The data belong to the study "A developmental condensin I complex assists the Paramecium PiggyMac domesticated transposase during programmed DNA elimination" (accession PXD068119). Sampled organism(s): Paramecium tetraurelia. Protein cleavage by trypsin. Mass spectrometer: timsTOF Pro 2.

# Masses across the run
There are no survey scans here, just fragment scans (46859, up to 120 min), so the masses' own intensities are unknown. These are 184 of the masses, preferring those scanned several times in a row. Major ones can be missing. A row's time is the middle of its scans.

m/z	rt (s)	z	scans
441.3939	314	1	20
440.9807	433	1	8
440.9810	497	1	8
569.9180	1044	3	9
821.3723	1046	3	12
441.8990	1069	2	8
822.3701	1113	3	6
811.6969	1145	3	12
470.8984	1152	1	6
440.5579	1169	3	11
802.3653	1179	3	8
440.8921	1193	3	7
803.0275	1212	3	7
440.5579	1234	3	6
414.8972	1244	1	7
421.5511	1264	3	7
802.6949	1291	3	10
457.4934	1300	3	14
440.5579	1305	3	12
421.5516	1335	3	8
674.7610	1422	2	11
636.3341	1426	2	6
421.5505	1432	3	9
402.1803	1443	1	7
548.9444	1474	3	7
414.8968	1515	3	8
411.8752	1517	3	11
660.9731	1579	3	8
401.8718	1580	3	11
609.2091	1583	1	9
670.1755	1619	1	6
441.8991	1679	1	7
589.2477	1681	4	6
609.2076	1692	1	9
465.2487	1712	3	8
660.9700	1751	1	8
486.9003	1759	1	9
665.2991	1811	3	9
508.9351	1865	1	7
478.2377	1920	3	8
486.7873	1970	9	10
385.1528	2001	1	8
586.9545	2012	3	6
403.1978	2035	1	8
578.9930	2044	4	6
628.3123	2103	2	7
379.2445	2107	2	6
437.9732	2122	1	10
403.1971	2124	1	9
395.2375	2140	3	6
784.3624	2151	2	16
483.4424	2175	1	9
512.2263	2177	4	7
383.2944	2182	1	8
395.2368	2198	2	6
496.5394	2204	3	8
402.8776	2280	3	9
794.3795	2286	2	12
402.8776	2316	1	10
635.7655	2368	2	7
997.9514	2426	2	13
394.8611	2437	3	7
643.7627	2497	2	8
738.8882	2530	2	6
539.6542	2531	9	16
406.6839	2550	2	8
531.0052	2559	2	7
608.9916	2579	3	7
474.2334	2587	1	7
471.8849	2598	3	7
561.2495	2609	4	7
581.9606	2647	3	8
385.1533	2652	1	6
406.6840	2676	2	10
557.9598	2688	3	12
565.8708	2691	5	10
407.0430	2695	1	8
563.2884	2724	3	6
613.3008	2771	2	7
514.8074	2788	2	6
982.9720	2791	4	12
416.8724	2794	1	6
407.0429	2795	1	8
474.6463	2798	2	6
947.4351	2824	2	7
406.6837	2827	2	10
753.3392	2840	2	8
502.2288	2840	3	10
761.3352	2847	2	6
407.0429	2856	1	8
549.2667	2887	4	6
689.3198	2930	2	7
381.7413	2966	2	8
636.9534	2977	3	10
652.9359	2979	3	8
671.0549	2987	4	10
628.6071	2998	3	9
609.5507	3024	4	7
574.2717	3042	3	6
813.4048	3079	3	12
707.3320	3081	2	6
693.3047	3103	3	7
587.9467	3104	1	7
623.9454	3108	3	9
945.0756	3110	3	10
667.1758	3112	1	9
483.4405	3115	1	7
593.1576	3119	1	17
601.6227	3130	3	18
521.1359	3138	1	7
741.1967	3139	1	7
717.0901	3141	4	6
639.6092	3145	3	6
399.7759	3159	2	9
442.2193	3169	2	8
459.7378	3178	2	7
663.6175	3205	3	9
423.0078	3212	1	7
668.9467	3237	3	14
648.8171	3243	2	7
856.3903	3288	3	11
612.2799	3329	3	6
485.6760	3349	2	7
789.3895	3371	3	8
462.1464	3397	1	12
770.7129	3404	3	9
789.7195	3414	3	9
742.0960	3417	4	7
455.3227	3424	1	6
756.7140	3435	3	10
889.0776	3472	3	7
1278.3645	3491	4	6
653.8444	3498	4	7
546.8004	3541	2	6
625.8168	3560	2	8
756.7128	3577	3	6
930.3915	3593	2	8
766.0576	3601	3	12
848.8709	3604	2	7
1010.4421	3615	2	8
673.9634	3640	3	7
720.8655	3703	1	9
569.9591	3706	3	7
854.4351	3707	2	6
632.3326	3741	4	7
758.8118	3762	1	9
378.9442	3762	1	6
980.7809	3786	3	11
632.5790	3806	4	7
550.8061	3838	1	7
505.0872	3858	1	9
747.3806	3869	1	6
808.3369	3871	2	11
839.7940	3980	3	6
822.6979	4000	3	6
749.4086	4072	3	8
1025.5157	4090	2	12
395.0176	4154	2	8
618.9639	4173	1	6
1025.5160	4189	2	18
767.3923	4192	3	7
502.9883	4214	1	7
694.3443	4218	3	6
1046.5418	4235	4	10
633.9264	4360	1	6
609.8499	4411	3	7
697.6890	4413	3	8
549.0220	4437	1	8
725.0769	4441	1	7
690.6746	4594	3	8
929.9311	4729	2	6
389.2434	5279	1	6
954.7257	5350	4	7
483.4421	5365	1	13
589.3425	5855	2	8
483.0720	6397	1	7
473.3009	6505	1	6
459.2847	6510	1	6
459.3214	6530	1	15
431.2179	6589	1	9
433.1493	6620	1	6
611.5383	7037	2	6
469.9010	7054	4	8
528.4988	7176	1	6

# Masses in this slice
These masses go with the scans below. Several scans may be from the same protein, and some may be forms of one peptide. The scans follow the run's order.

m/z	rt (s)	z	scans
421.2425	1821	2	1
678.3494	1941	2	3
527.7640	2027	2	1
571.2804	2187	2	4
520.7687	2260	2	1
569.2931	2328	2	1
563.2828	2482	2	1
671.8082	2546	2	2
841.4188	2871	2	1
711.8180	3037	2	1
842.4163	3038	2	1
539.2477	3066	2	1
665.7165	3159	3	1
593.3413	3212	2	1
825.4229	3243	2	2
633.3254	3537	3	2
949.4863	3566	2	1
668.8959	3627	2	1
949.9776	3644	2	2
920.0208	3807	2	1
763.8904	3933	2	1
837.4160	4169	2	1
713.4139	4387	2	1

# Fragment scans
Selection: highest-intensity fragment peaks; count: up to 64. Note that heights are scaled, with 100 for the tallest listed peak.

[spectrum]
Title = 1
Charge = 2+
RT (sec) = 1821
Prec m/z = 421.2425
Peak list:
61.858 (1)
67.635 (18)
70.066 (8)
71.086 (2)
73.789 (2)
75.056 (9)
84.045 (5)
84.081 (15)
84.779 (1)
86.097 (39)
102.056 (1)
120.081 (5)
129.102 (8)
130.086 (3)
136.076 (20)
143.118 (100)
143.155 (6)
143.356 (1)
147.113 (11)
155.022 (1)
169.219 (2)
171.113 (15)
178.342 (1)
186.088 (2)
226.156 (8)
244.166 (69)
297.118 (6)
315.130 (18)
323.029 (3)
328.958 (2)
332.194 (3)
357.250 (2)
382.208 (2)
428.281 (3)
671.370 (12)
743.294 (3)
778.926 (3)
Top candidate: GIENAIPK
Posterior probability: 99%
Other contenders: none found
From: DNA/RNA-binding protein Alba-like domain-containing protein (GSPATT00032375001, A0BUC6)
Fragment assignments: Imm-P at 70.066, Imm-E-H2O at 84.045, Imm-K-NH3 at 84.081, Imm-L/I at 86.097, Imm-E at 102.056, y1-H2O at 129.102, y1-NH3 at 130.086, a2 at 143.118, y1 at 147.113, b2 at 171.113, int NA at 186.088, y2-H2O at 226.156, y2 at 244.166, int ENA-H2O at 297.118, int ENA at 315.130, y3 at 357.250, y4 at 428.281, y6 at 671.370

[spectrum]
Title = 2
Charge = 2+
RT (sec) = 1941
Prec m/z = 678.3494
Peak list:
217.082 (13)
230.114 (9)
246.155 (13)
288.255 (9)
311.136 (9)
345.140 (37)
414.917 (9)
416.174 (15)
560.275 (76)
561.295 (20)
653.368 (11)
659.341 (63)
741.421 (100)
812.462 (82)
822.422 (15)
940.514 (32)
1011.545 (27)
Top candidate: SEQAQAPINEIR
Posterior probability: 90%
Other contenders: none found
From: DNA/RNA-binding protein Alba-like domain-containing protein (GSPATT00032375001, A0BUC6)
Fragment assignments: b2 at 217.082, b3 at 345.140, b4 at 416.174, y10-H2O++ at 561.295, y6 at 741.421, y7 at 812.462, y8 at 940.514, y9 at 1011.545

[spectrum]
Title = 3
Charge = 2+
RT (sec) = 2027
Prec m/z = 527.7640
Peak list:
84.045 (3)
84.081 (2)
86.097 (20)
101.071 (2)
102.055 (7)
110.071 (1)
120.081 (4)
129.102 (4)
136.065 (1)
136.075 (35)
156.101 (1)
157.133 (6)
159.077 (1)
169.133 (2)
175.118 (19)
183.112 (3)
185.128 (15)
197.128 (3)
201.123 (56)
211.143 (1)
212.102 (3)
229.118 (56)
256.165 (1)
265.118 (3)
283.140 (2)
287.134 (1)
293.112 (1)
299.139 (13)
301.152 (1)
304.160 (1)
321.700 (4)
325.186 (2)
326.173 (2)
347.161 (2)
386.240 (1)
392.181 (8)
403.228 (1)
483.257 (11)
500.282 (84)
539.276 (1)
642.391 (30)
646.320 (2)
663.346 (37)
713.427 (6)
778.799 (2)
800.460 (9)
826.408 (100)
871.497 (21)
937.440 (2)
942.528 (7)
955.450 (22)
Top candidate: VEYYPVER
Posterior probability: 99%
Other contenders: none found
From: Chromosome undetermined scaffold_82, whole genome shotgun sequence (EPI18, Q3SDE9)
Fragment assignments: Imm-E-H2O at 84.045, Imm-E at 102.055, Imm-Y at 136.075, int PV-CO at 169.133, y1 at 175.118, int PV at 197.128, a2 at 201.123, b2 at 229.118, int EY-CO at 265.118, y2-NH3 at 287.134, int EY at 293.112, y2 at 304.160, int PVE at 326.173, b3 at 392.181, y3 at 403.228, y4-NH3 at 483.257, y4 at 500.282, y5-NH3 at 646.320, y5 at 663.346, y6 at 826.408, y7-H2O at 937.440, y7 at 955.450
Likely co-fragmented peptide: IAASAPGTVLR, 2+, precursor 528.31. Ions: b2 at 185.128, b3 at 256.165, y6 at 642.391, y7 at 713.427, y8 at 800.460, y9 at 871.497, y10 at 942.528

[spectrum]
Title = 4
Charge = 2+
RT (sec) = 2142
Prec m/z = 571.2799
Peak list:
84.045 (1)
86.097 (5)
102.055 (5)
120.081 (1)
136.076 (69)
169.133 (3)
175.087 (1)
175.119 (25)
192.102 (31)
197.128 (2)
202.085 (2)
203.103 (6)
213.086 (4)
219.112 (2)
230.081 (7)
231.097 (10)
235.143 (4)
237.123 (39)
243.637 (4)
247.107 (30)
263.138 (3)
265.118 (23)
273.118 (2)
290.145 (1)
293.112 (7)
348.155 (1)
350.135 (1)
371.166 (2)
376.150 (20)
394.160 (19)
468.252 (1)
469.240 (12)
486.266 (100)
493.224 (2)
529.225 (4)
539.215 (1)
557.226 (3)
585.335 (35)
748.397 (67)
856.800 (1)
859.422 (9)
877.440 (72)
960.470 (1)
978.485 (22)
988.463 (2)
Top candidate: YTEYVPVDR
Posterior probability: 99%
Other contenders: none found
From: a variant or close relative of Chromosome undetermined scaffold_82, whole genome shotgun sequence (EPI18, Q3SDE9)
Fragment assignments: Imm-E-H2O at 84.045, Imm-E at 102.055, Imm-Y at 136.076, int VP-CO at 169.133, y1 at 175.119, int VP at 197.128, int TE-CO at 203.103, int TE-H2O at 213.086, int TE at 231.097, int YV-CO at 235.143, a2 at 237.123, y4++ at 243.637, b2-H2O at 247.107, int YV at 263.138, b2 at 265.118, y2-NH3 at 273.118, y2 at 290.145, int EY at 293.112, b3-H2O at 376.150, b3 at 394.160, y4-H2O at 468.252, y4-NH3 at 469.240, y4 at 486.266, a4 at 529.225, b4-H2O at 539.215, b4 at 557.226, y5 at 585.335, y6 at 748.397, y7-H2O at 859.422, y7 at 877.440, y8-H2O at 960.470, y8 at 978.485

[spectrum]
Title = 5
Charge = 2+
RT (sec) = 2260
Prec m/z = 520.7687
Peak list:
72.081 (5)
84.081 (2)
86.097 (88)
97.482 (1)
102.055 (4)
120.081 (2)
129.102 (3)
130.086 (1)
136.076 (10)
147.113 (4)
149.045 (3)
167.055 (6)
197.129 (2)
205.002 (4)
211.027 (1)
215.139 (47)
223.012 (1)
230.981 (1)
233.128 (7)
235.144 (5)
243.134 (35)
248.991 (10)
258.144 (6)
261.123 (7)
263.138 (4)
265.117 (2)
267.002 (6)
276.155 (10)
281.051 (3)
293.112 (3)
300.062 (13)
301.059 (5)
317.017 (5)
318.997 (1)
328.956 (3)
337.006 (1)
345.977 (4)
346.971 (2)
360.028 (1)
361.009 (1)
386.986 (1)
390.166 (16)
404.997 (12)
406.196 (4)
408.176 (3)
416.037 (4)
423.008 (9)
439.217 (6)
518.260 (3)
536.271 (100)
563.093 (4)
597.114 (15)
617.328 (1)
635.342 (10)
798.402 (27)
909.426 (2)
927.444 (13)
Top candidate: IEYVPYEK
Posterior probability: 99%
Other contenders: none found
From: Chromosome undetermined scaffold_82, whole genome shotgun sequence (EPI18, Q3SDE9)
Fragment assignments: Imm-V at 72.081, Imm-K-NH3 at 84.081, Imm-L/I at 86.097, Imm-E at 102.055, y1-H2O at 129.102, y1-NH3 at 130.086, Imm-Y at 136.076, y1 at 147.113, int VP at 197.129, a2 at 215.139, int PY-CO at 233.128, int YV-CO at 235.144, b2 at 243.134, y2-H2O at 258.144, int PY at 261.123, int YV at 263.138, int EY-CO at 265.117, y2 at 276.155, int EY at 293.112, int PYE at 390.166, b3 at 406.196, y3 at 439.217, y4-H2O at 518.260, y4 at 536.271, y5-H2O at 617.328, y5 at 635.342, y6 at 798.402, y7-H2O at 909.426, y7 at 927.444

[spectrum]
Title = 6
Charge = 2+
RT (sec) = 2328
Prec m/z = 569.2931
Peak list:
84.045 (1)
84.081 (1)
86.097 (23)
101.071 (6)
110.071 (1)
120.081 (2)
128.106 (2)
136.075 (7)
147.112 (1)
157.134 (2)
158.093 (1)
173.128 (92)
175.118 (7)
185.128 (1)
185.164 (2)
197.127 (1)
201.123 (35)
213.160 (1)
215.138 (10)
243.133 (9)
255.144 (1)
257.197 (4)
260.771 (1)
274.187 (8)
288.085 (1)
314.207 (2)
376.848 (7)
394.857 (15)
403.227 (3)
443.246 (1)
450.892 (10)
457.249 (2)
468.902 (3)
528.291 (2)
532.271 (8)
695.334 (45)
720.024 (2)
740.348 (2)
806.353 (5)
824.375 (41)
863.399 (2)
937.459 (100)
Top candidate: TVIEYEEVR
Posterior probability: 50%
Other contenders: TVLEYEEVR 50%
Leucine and isoleucine cannot be told apart here.
From: Chromosome undetermined scaffold_82, whole genome shotgun sequence (EPI18, Q3SDE9)
Fragment assignments for the leading candidate: Imm-E-H2O at 84.045, Imm-L/I at 86.097, Imm-Y at 136.075, y1-NH3 at 158.093, a2 at 173.128, y1 at 175.118, int VI-CO at 185.164, b2 at 201.123, int VI at 213.160, int IE-CO at 215.138, int IE at 243.133, y2 at 274.187, b3 at 314.207, y3 at 403.227, b4 at 443.246, y4 at 532.271, y5 at 695.334, y6 at 824.375, y7 at 937.459

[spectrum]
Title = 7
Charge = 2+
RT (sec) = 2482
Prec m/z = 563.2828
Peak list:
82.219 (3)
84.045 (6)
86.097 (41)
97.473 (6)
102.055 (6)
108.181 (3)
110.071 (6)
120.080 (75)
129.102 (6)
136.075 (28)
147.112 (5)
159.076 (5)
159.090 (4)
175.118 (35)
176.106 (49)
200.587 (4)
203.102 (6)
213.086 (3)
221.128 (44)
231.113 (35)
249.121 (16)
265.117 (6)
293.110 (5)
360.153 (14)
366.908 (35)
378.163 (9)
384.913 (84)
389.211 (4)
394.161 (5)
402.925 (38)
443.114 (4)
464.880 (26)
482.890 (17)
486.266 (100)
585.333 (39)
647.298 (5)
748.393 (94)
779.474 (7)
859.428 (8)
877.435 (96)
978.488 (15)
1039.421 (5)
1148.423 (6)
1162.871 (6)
Top candidate: FTEYVPVDR
Posterior probability: 99%
Other contenders: none found
From: Chromosome undetermined scaffold_82, whole genome shotgun sequence (EPI18, Q3SDE9)
Fragment assignments: Imm-E-H2O at 84.045, Imm-E at 102.055, Imm-F at 120.080, Imm-Y at 136.075, y1 at 175.118, a2 at 221.128, b2-H2O at 231.113, b2 at 249.121, int EY-CO at 265.117, int EY at 293.110, b3-H2O at 360.153, b3 at 378.163, y3 at 389.211, int TEY at 394.161, y4 at 486.266, y5 at 585.333, y6 at 748.393, y7-H2O at 859.428, y7 at 877.435, y8 at 978.488

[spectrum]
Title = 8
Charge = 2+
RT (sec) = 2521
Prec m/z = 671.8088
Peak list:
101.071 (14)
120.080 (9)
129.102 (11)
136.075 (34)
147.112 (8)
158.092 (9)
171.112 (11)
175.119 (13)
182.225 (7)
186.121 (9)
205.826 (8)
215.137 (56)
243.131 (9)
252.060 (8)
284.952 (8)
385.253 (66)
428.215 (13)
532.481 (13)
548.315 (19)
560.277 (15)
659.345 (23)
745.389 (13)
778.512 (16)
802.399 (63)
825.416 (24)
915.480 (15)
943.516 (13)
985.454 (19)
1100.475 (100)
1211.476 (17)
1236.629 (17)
Top candidate: IEDC[Carbamidomethyl]NYYPIR
Posterior probability: 99%
Other contenders: none found
From: Uncharacterized protein (GSPATT00017485001, A0DJC4)
Fragment assignments: Imm-Y at 136.075, y1-NH3 at 158.092, y1 at 175.119, a2 at 215.137, b2 at 243.131, y3 at 385.253, y4 at 548.315, y6 at 825.416, y7 at 985.454, y8 at 1100.475

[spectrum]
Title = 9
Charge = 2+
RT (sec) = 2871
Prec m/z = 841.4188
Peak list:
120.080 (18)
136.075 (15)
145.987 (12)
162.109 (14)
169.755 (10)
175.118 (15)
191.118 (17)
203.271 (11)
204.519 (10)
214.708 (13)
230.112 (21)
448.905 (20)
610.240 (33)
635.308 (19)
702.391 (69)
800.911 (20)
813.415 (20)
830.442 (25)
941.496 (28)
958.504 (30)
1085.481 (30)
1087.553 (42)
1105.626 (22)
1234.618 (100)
Top candidate: FATQFEQQSGGLNVR
Posterior probability: 90%
Other contenders: none found
From: Uncharacterized protein (GSPATT00017485001, A0DJC4)
Fragment assignments: Imm-F at 120.080, y1 at 175.118, a2 at 191.118, int TQ at 230.112, y7 at 702.391, y8-NH3 at 813.415, y8 at 830.442, y9-NH3 at 941.496, y9 at 958.504, y10 at 1087.553, y11 at 1234.618

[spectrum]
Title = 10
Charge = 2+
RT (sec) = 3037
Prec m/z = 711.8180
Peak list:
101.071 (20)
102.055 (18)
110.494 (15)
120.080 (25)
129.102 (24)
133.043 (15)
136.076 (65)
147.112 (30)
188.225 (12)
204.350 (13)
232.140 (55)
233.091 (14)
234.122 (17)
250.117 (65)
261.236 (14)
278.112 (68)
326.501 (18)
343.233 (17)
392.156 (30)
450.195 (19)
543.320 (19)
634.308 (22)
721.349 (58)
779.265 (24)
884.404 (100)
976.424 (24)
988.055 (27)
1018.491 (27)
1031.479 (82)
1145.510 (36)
Top candidate: NYNFYSISSDGR
Posterior probability: 99%
Other contenders: none found
From: Uncharacterized protein (GSPATT00022952001, A0E3B2)
Fragment assignments: Imm-F at 120.080, Imm-Y at 136.076, y2 at 232.140, a2 at 250.117, b2 at 278.112, b3 at 392.156, y6 at 634.308, y7 at 721.349, y8 at 884.404, y9 at 1031.479, y10 at 1145.510

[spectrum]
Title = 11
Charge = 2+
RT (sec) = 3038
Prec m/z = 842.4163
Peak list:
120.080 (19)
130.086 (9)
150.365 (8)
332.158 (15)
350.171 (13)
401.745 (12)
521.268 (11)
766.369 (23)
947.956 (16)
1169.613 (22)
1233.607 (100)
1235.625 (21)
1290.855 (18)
Top candidate: TTFTPEQLTGSM[Oxidation]LNK
Posterior probability: 90%
Other contenders: none found
From: Uncharacterized protein (GSPATT00017485001, A0DJC4)
Fragment assignments: Imm-F at 120.080, y1-NH3 at 130.086, b3-H2O at 332.158, b3 at 350.171, y4 at 521.268, y7 at 766.369, y11-CH4SO at 1169.613, y11 at 1233.607

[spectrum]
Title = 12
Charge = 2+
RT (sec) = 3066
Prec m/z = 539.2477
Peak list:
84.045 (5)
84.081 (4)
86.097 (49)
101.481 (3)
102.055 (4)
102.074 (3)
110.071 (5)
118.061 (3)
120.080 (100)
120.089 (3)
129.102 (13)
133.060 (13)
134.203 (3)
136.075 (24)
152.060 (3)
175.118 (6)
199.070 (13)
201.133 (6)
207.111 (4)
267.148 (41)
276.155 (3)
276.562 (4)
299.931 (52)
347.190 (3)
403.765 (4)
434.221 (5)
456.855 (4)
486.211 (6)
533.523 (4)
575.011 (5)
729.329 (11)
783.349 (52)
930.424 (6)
Top candidate: FFSFDSAEK
Posterior probability: 99%
Other contenders: none found
From: RRM domain-containing protein (GSPATT00001826001, A0D6W8)
Fragment assignments: Imm-E-H2O at 84.045, Imm-K-NH3 at 84.081, Imm-E at 102.055, Imm-F at 120.080, y1-H2O at 129.102, a2 at 267.148, y2 at 276.155, y3 at 347.190, y4 at 434.221, y7 at 783.349, y8 at 930.424

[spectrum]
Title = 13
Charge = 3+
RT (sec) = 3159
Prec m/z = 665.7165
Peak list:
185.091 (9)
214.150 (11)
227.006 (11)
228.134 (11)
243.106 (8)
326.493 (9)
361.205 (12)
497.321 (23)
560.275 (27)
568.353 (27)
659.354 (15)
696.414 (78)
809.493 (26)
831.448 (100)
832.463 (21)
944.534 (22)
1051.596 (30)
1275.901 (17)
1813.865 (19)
Top candidate: RVAGLAQINQIGATQIVDK
Posterior probability: 90%
Other contenders: none found
From: DNA/RNA-binding protein Alba-like domain-containing protein (GSPATT00032375001, A0BUC6)
Fragment assignments: int IN at 228.134, int NQ at 243.106, y3 at 361.205, b5 at 497.321, b6 at 568.353, b7 at 696.414, b8 at 809.493, y8 at 831.448, y9 at 944.534, b10 at 1051.596

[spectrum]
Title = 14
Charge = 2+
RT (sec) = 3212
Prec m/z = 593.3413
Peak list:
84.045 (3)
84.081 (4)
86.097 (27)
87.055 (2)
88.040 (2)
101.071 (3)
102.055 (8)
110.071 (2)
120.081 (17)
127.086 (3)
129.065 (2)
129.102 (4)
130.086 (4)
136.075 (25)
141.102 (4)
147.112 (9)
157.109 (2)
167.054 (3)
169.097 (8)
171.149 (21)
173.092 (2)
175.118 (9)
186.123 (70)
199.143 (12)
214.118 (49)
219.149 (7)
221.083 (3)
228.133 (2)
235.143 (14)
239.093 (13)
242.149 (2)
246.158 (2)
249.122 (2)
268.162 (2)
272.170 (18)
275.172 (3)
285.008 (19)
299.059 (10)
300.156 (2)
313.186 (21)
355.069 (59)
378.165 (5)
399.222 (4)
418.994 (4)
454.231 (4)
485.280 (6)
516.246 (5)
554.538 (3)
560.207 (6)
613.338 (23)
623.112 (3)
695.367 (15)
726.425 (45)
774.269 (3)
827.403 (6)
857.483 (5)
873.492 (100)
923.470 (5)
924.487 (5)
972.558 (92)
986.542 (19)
Top candidate: NVVFLQNVPR
Posterior probability: 99%
Other contenders: none found
From: RRM domain-containing protein (GSPATT00001826001, A0D6W8)
Fragment assignments: Imm-Q-NH3 at 84.045, Imm-L/I at 86.097, a1 at 87.055, Imm-Q at 101.071, Imm-F at 120.081, y1-H2O at 157.109, int VV-CO at 171.149, y1 at 175.118, a2 at 186.123, int VV at 199.143, b2 at 214.118, int LQ at 242.149, y2 at 272.170, b3 at 313.186, y4 at 485.280, y5 at 613.338, y6 at 726.425, y7 at 873.492, y8 at 972.558

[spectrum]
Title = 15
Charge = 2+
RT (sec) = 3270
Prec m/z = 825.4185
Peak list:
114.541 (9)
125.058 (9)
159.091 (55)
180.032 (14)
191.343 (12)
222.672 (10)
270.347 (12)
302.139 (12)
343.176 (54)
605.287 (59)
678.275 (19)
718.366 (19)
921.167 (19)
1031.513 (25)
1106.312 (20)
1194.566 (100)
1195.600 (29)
Top candidate: VGWLYGQQLSQQDK
Posterior probability: 90%
Other contenders: none found
From: Uncharacterized protein (GSPATT00017485001, A0DJC4)
Fragment assignments: Imm-W at 159.091, b3 at 343.176, y5 at 605.287, y6 at 718.366, y9 at 1031.513, y10 at 1194.566

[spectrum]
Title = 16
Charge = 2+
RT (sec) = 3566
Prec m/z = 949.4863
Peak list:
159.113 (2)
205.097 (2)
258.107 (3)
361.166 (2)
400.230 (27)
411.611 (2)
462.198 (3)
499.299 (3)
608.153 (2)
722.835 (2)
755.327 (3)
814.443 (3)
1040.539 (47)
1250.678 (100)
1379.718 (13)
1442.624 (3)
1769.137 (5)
Top candidate: SVGFQEPLPESEVVPQR
Posterior probability: 90%
Other contenders: none found
From: DNA/RNA-binding protein Alba-like domain-containing protein (GSPATT00032375001, A0BUC6)
Fragment assignments: a2 at 159.113, int GF at 205.097, int QE at 258.107, y3 at 400.230, int GFQE at 462.198, y4 at 499.299, y7 at 814.443, y9 at 1040.539, y11 at 1250.678, y12 at 1379.718

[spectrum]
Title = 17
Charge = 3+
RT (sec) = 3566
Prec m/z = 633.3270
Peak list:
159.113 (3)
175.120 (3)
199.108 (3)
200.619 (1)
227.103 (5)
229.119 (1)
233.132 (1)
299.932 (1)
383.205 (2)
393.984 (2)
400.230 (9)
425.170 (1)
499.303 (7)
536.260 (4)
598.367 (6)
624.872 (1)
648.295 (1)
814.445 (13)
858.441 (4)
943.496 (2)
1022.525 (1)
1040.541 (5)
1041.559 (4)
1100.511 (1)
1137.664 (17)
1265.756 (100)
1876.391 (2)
The same neutral mass as scan 16, at another charge and at about the same time. Recurring here: that scan's y3, y4, y7 and y9.
Top candidate: SVGFQEPLPESEVVPQR
Posterior probability: 99%
Other contenders: none found
From: DNA/RNA-binding protein Alba-like domain-containing protein (GSPATT00032375001, A0BUC6)
Fragment assignments: a2 at 159.113, y1 at 175.120, y3++ at 200.619, y3-NH3 at 383.205, y3 at 400.230, y4 at 499.303, y5 at 598.367, b6 at 648.295, y7 at 814.445, b8 at 858.441, y8 at 943.496, y9-H2O at 1022.525, y9 at 1040.541

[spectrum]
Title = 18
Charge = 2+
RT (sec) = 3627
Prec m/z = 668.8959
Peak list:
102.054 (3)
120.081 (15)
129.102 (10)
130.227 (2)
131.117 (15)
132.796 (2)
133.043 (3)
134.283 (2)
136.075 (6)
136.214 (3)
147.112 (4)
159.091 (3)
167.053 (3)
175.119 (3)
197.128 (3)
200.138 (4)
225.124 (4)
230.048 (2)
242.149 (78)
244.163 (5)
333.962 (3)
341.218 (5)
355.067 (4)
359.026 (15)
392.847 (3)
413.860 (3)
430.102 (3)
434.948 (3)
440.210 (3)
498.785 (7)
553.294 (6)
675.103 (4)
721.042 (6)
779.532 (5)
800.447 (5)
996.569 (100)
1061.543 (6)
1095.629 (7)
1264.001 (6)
Top candidate: LQVPVDQIISPK
Posterior probability: 90%
Other contenders: none found
From: J domain-containing protein (GSPATT00010250001, A0CT99)
Fragment assignments: y1-H2O at 129.102, y1 at 147.112, int VP at 197.128, b2-NH3 at 225.124, b2 at 242.149, y2 at 244.163, b3 at 341.218, int PVDQ at 440.210, y9++ at 498.785, int PVDQI at 553.294, y7 at 800.447, y9 at 996.569, y10 at 1095.629

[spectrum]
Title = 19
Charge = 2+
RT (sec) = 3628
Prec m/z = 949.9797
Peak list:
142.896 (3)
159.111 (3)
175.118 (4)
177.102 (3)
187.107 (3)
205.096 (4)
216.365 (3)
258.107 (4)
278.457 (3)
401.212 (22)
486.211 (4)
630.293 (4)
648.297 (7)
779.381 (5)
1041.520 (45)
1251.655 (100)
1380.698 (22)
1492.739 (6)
Against scan 17, the neutral mass is about 0.99 Da heavier. Recurring here: scan 17's b6 and y1. Shifted by that mass: scan 17's y3 to 401.212, y9 to 1041.520.
Top candidate: SVGFQEPLPESEVVPQ[Deamidated]R
Posterior probability: 90%
Other contenders: none found
From: DNA/RNA-binding protein Alba-like domain-containing protein (GSPATT00032375001, A0BUC6)
Fragment assignments: a2 at 159.111, y1 at 175.118, int GF-CO at 177.102, b2 at 187.107, int GF at 205.096, int QE at 258.107, y3 at 401.212, b6-H2O at 630.293, b6 at 648.297, y9 at 1041.520, y11 at 1251.655, y12 at 1380.698

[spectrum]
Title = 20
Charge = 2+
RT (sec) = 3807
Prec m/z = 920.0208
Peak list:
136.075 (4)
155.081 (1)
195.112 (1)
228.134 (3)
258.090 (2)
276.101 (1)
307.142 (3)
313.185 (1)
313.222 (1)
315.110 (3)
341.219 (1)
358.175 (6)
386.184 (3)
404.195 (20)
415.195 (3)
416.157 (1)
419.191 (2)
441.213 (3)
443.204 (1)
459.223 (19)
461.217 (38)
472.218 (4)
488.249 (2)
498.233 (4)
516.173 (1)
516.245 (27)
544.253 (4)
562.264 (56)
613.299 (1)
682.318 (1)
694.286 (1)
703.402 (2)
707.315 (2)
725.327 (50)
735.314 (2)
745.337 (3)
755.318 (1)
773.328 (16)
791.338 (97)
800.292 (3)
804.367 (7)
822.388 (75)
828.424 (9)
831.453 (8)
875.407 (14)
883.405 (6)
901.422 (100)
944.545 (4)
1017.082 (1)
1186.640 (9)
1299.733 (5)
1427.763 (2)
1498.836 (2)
Relative to scan 13, this peptide measures about 156.10 Da lighter. The peaks in common include scan 13's y8 and y9. Shifted by that mass: that scan's b5 to 341.219 (b4 here).
Top candidate: VAGLAQINQIGATQIVDK
Posterior probability: 90%
Other contenders: none found
From: DNA/RNA-binding protein Alba-like domain-containing protein (GSPATT00032375001, A0BUC6)
Fragment assignments: b3 at 228.134, a4 at 313.222, b4 at 341.219, y6 at 703.402, y8 at 831.453, y9 at 944.545, y11 at 1186.640, y12 at 1299.733, y13 at 1427.763, y14 at 1498.836

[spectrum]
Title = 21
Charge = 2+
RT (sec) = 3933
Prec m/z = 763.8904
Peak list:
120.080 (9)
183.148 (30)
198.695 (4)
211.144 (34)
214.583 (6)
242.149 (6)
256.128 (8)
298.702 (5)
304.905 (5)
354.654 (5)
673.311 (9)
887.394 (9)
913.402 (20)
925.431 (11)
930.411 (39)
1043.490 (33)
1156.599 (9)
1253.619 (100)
Top candidate: SSVPLIQEYDFTK
Posterior probability: 90%
Other contenders: none found
From: DNA 3'-5' helicase (GSPATT00016096001, A0DDY7)
Fragment assignments: Imm-F at 120.080, int PL-CO at 183.148, int PL at 211.144, int IQ at 242.149, b3-H2O at 256.128, y5 at 673.311, y7 at 930.411, y8 at 1043.490, y10 at 1253.619

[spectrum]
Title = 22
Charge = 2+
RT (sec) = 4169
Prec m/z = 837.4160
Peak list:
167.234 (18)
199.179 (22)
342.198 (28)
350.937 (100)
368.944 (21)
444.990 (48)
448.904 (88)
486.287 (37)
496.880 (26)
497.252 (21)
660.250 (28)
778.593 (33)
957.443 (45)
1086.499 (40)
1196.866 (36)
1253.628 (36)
Top candidate: LIDFVEGPSDDPLEK
Posterior probability: 90%
Other contenders: none found
From: RRM domain-containing protein (GSPATT00001826001, A0D6W8)
Fragment assignments: a2 at 199.179, b3 at 342.198, y4 at 486.287, y9 at 957.443, y10 at 1086.499

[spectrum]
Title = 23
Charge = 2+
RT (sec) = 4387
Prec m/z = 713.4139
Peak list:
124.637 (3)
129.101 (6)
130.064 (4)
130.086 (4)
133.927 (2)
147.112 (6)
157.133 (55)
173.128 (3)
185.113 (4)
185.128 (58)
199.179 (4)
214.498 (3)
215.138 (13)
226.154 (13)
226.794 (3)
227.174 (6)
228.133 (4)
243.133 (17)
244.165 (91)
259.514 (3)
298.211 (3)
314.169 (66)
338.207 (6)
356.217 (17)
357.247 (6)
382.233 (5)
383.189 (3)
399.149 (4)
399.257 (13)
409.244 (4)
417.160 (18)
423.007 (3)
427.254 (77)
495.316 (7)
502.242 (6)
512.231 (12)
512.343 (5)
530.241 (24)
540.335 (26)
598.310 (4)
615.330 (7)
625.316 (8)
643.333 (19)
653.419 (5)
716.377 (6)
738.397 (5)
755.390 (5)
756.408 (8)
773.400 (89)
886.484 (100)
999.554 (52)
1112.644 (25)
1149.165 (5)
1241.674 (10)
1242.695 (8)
Top candidate: AIELLLGTEEIPK
Posterior probability: 99%
Other contenders: none found
From: DNA/RNA-binding protein Alba-like domain-containing protein (GSPATT00032375001, A0BUC6)
Fragment assignments: y1-H2O at 129.101, y1-NH3 at 130.086, y1 at 147.112, a2 at 157.133, b2 at 185.128, int LL-CO at 199.179, int IE-CO at 215.138, y2-H2O at 226.154, int LL at 227.174, int IE at 243.133, y2 at 244.165, b3 at 314.169, int IEL-H2O at 338.207, int IEL at 356.217, y3 at 357.247, a4 at 399.257, b4-H2O at 409.244, int GTEE at 417.160, b4 at 427.254, a5 at 512.343, b5 at 540.335, y5-NH3 at 598.310, y5 at 615.330, b6 at 653.419, y6 at 716.377, y7-H2O at 755.390, y7 at 773.400, y8 at 886.484, y10 at 1112.644

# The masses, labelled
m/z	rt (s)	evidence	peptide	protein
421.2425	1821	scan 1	GIENAIPK	DNA/RNA-binding protein Alba-like domain-containing protein (A0BUC6)
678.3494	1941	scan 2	SEQAQAPINEIR	DNA/RNA-binding protein Alba-like domain-containing protein (A0BUC6)
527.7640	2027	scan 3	VEYYPVER	EPI18
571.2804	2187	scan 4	YTEYVPVDR	a variant or close relative of EPI18
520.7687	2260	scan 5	IEYVPYEK	EPI18
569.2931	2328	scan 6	TVIEYEEVR (I or L uncertain)	EPI18
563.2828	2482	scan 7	FTEYVPVDR	EPI18
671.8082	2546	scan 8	IEDC[Carbamidomethyl]NYYPIR	Uncharacterized protein (A0DJC4)
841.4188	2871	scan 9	FATQFEQQSGGLNVR	Uncharacterized protein (A0DJC4)
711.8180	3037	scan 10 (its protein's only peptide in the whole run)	NYNFYSISSDGR	Uncharacterized protein (A0E3B2) (rests on one peptide)
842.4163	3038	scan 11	TTFTPEQLTGSM[Oxidation]LNK	Uncharacterized protein (A0DJC4)
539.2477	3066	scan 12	FFSFDSAEK	RRM domain-containing protein (A0D6W8)
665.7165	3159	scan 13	RVAGLAQINQIGATQIVDK	DNA/RNA-binding protein Alba-like domain-containing protein (A0BUC6)
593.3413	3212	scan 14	NVVFLQNVPR	RRM domain-containing protein (A0D6W8)
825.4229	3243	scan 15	VGWLYGQQLSQQDK	Uncharacterized protein (A0DJC4)
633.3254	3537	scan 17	SVGFQEPLPESEVVPQR	DNA/RNA-binding protein Alba-like domain-containing protein (A0BUC6)
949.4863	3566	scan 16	SVGFQEPLPESEVVPQR	DNA/RNA-binding protein Alba-like domain-containing protein (A0BUC6)
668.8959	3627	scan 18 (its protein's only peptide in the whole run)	LQVPVDQIISPK	J domain-containing protein (A0CT99) (rests on one peptide)
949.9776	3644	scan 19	SVGFQEPLPESEVVPQ[Deamidated]R	DNA/RNA-binding protein Alba-like domain-containing protein (A0BUC6)
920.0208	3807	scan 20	VAGLAQINQIGATQIVDK	DNA/RNA-binding protein Alba-like domain-containing protein (A0BUC6)
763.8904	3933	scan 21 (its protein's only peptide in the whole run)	SSVPLIQEYDFTK	DNA 3'-5' helicase (A0DDY7) (rests on one peptide)
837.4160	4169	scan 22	LIDFVEGPSDDPLEK	RRM domain-containing protein (A0D6W8)
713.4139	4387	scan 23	AIELLLGTEEIPK	DNA/RNA-binding protein Alba-like domain-containing protein (A0BUC6)

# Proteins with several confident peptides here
- Scans 1, 2, 13, 16, 17, 19, 20 and 23: 6 peptides of DNA/RNA-binding protein Alba-like domain-containing protein (GSPATT00032375001, A0BUC6). These scans cover residues 13-24, 38-50, 58-65, 76-94 and 129-145 of its 290 residues.
- Scans 3, 4, 5, 6 and 7: 5 peptides of Chromosome undetermined scaffold_82, whole genome shotgun sequence (EPI18, Q3SDE9) or of its close relatives.
- Scans 8, 9, 11 and 15: 4 peptides of Uncharacterized protein (GSPATT00017485001, A0DJC4). These scans cover residues 113-127, 247-261 and 398-421 of its 817 residues.
- Scans 12, 14 and 22: 3 peptides of RRM domain-containing protein (GSPATT00001826001, A0D6W8). These scans cover residues 76-90, 177-186 and 458-466 of its 494 residues.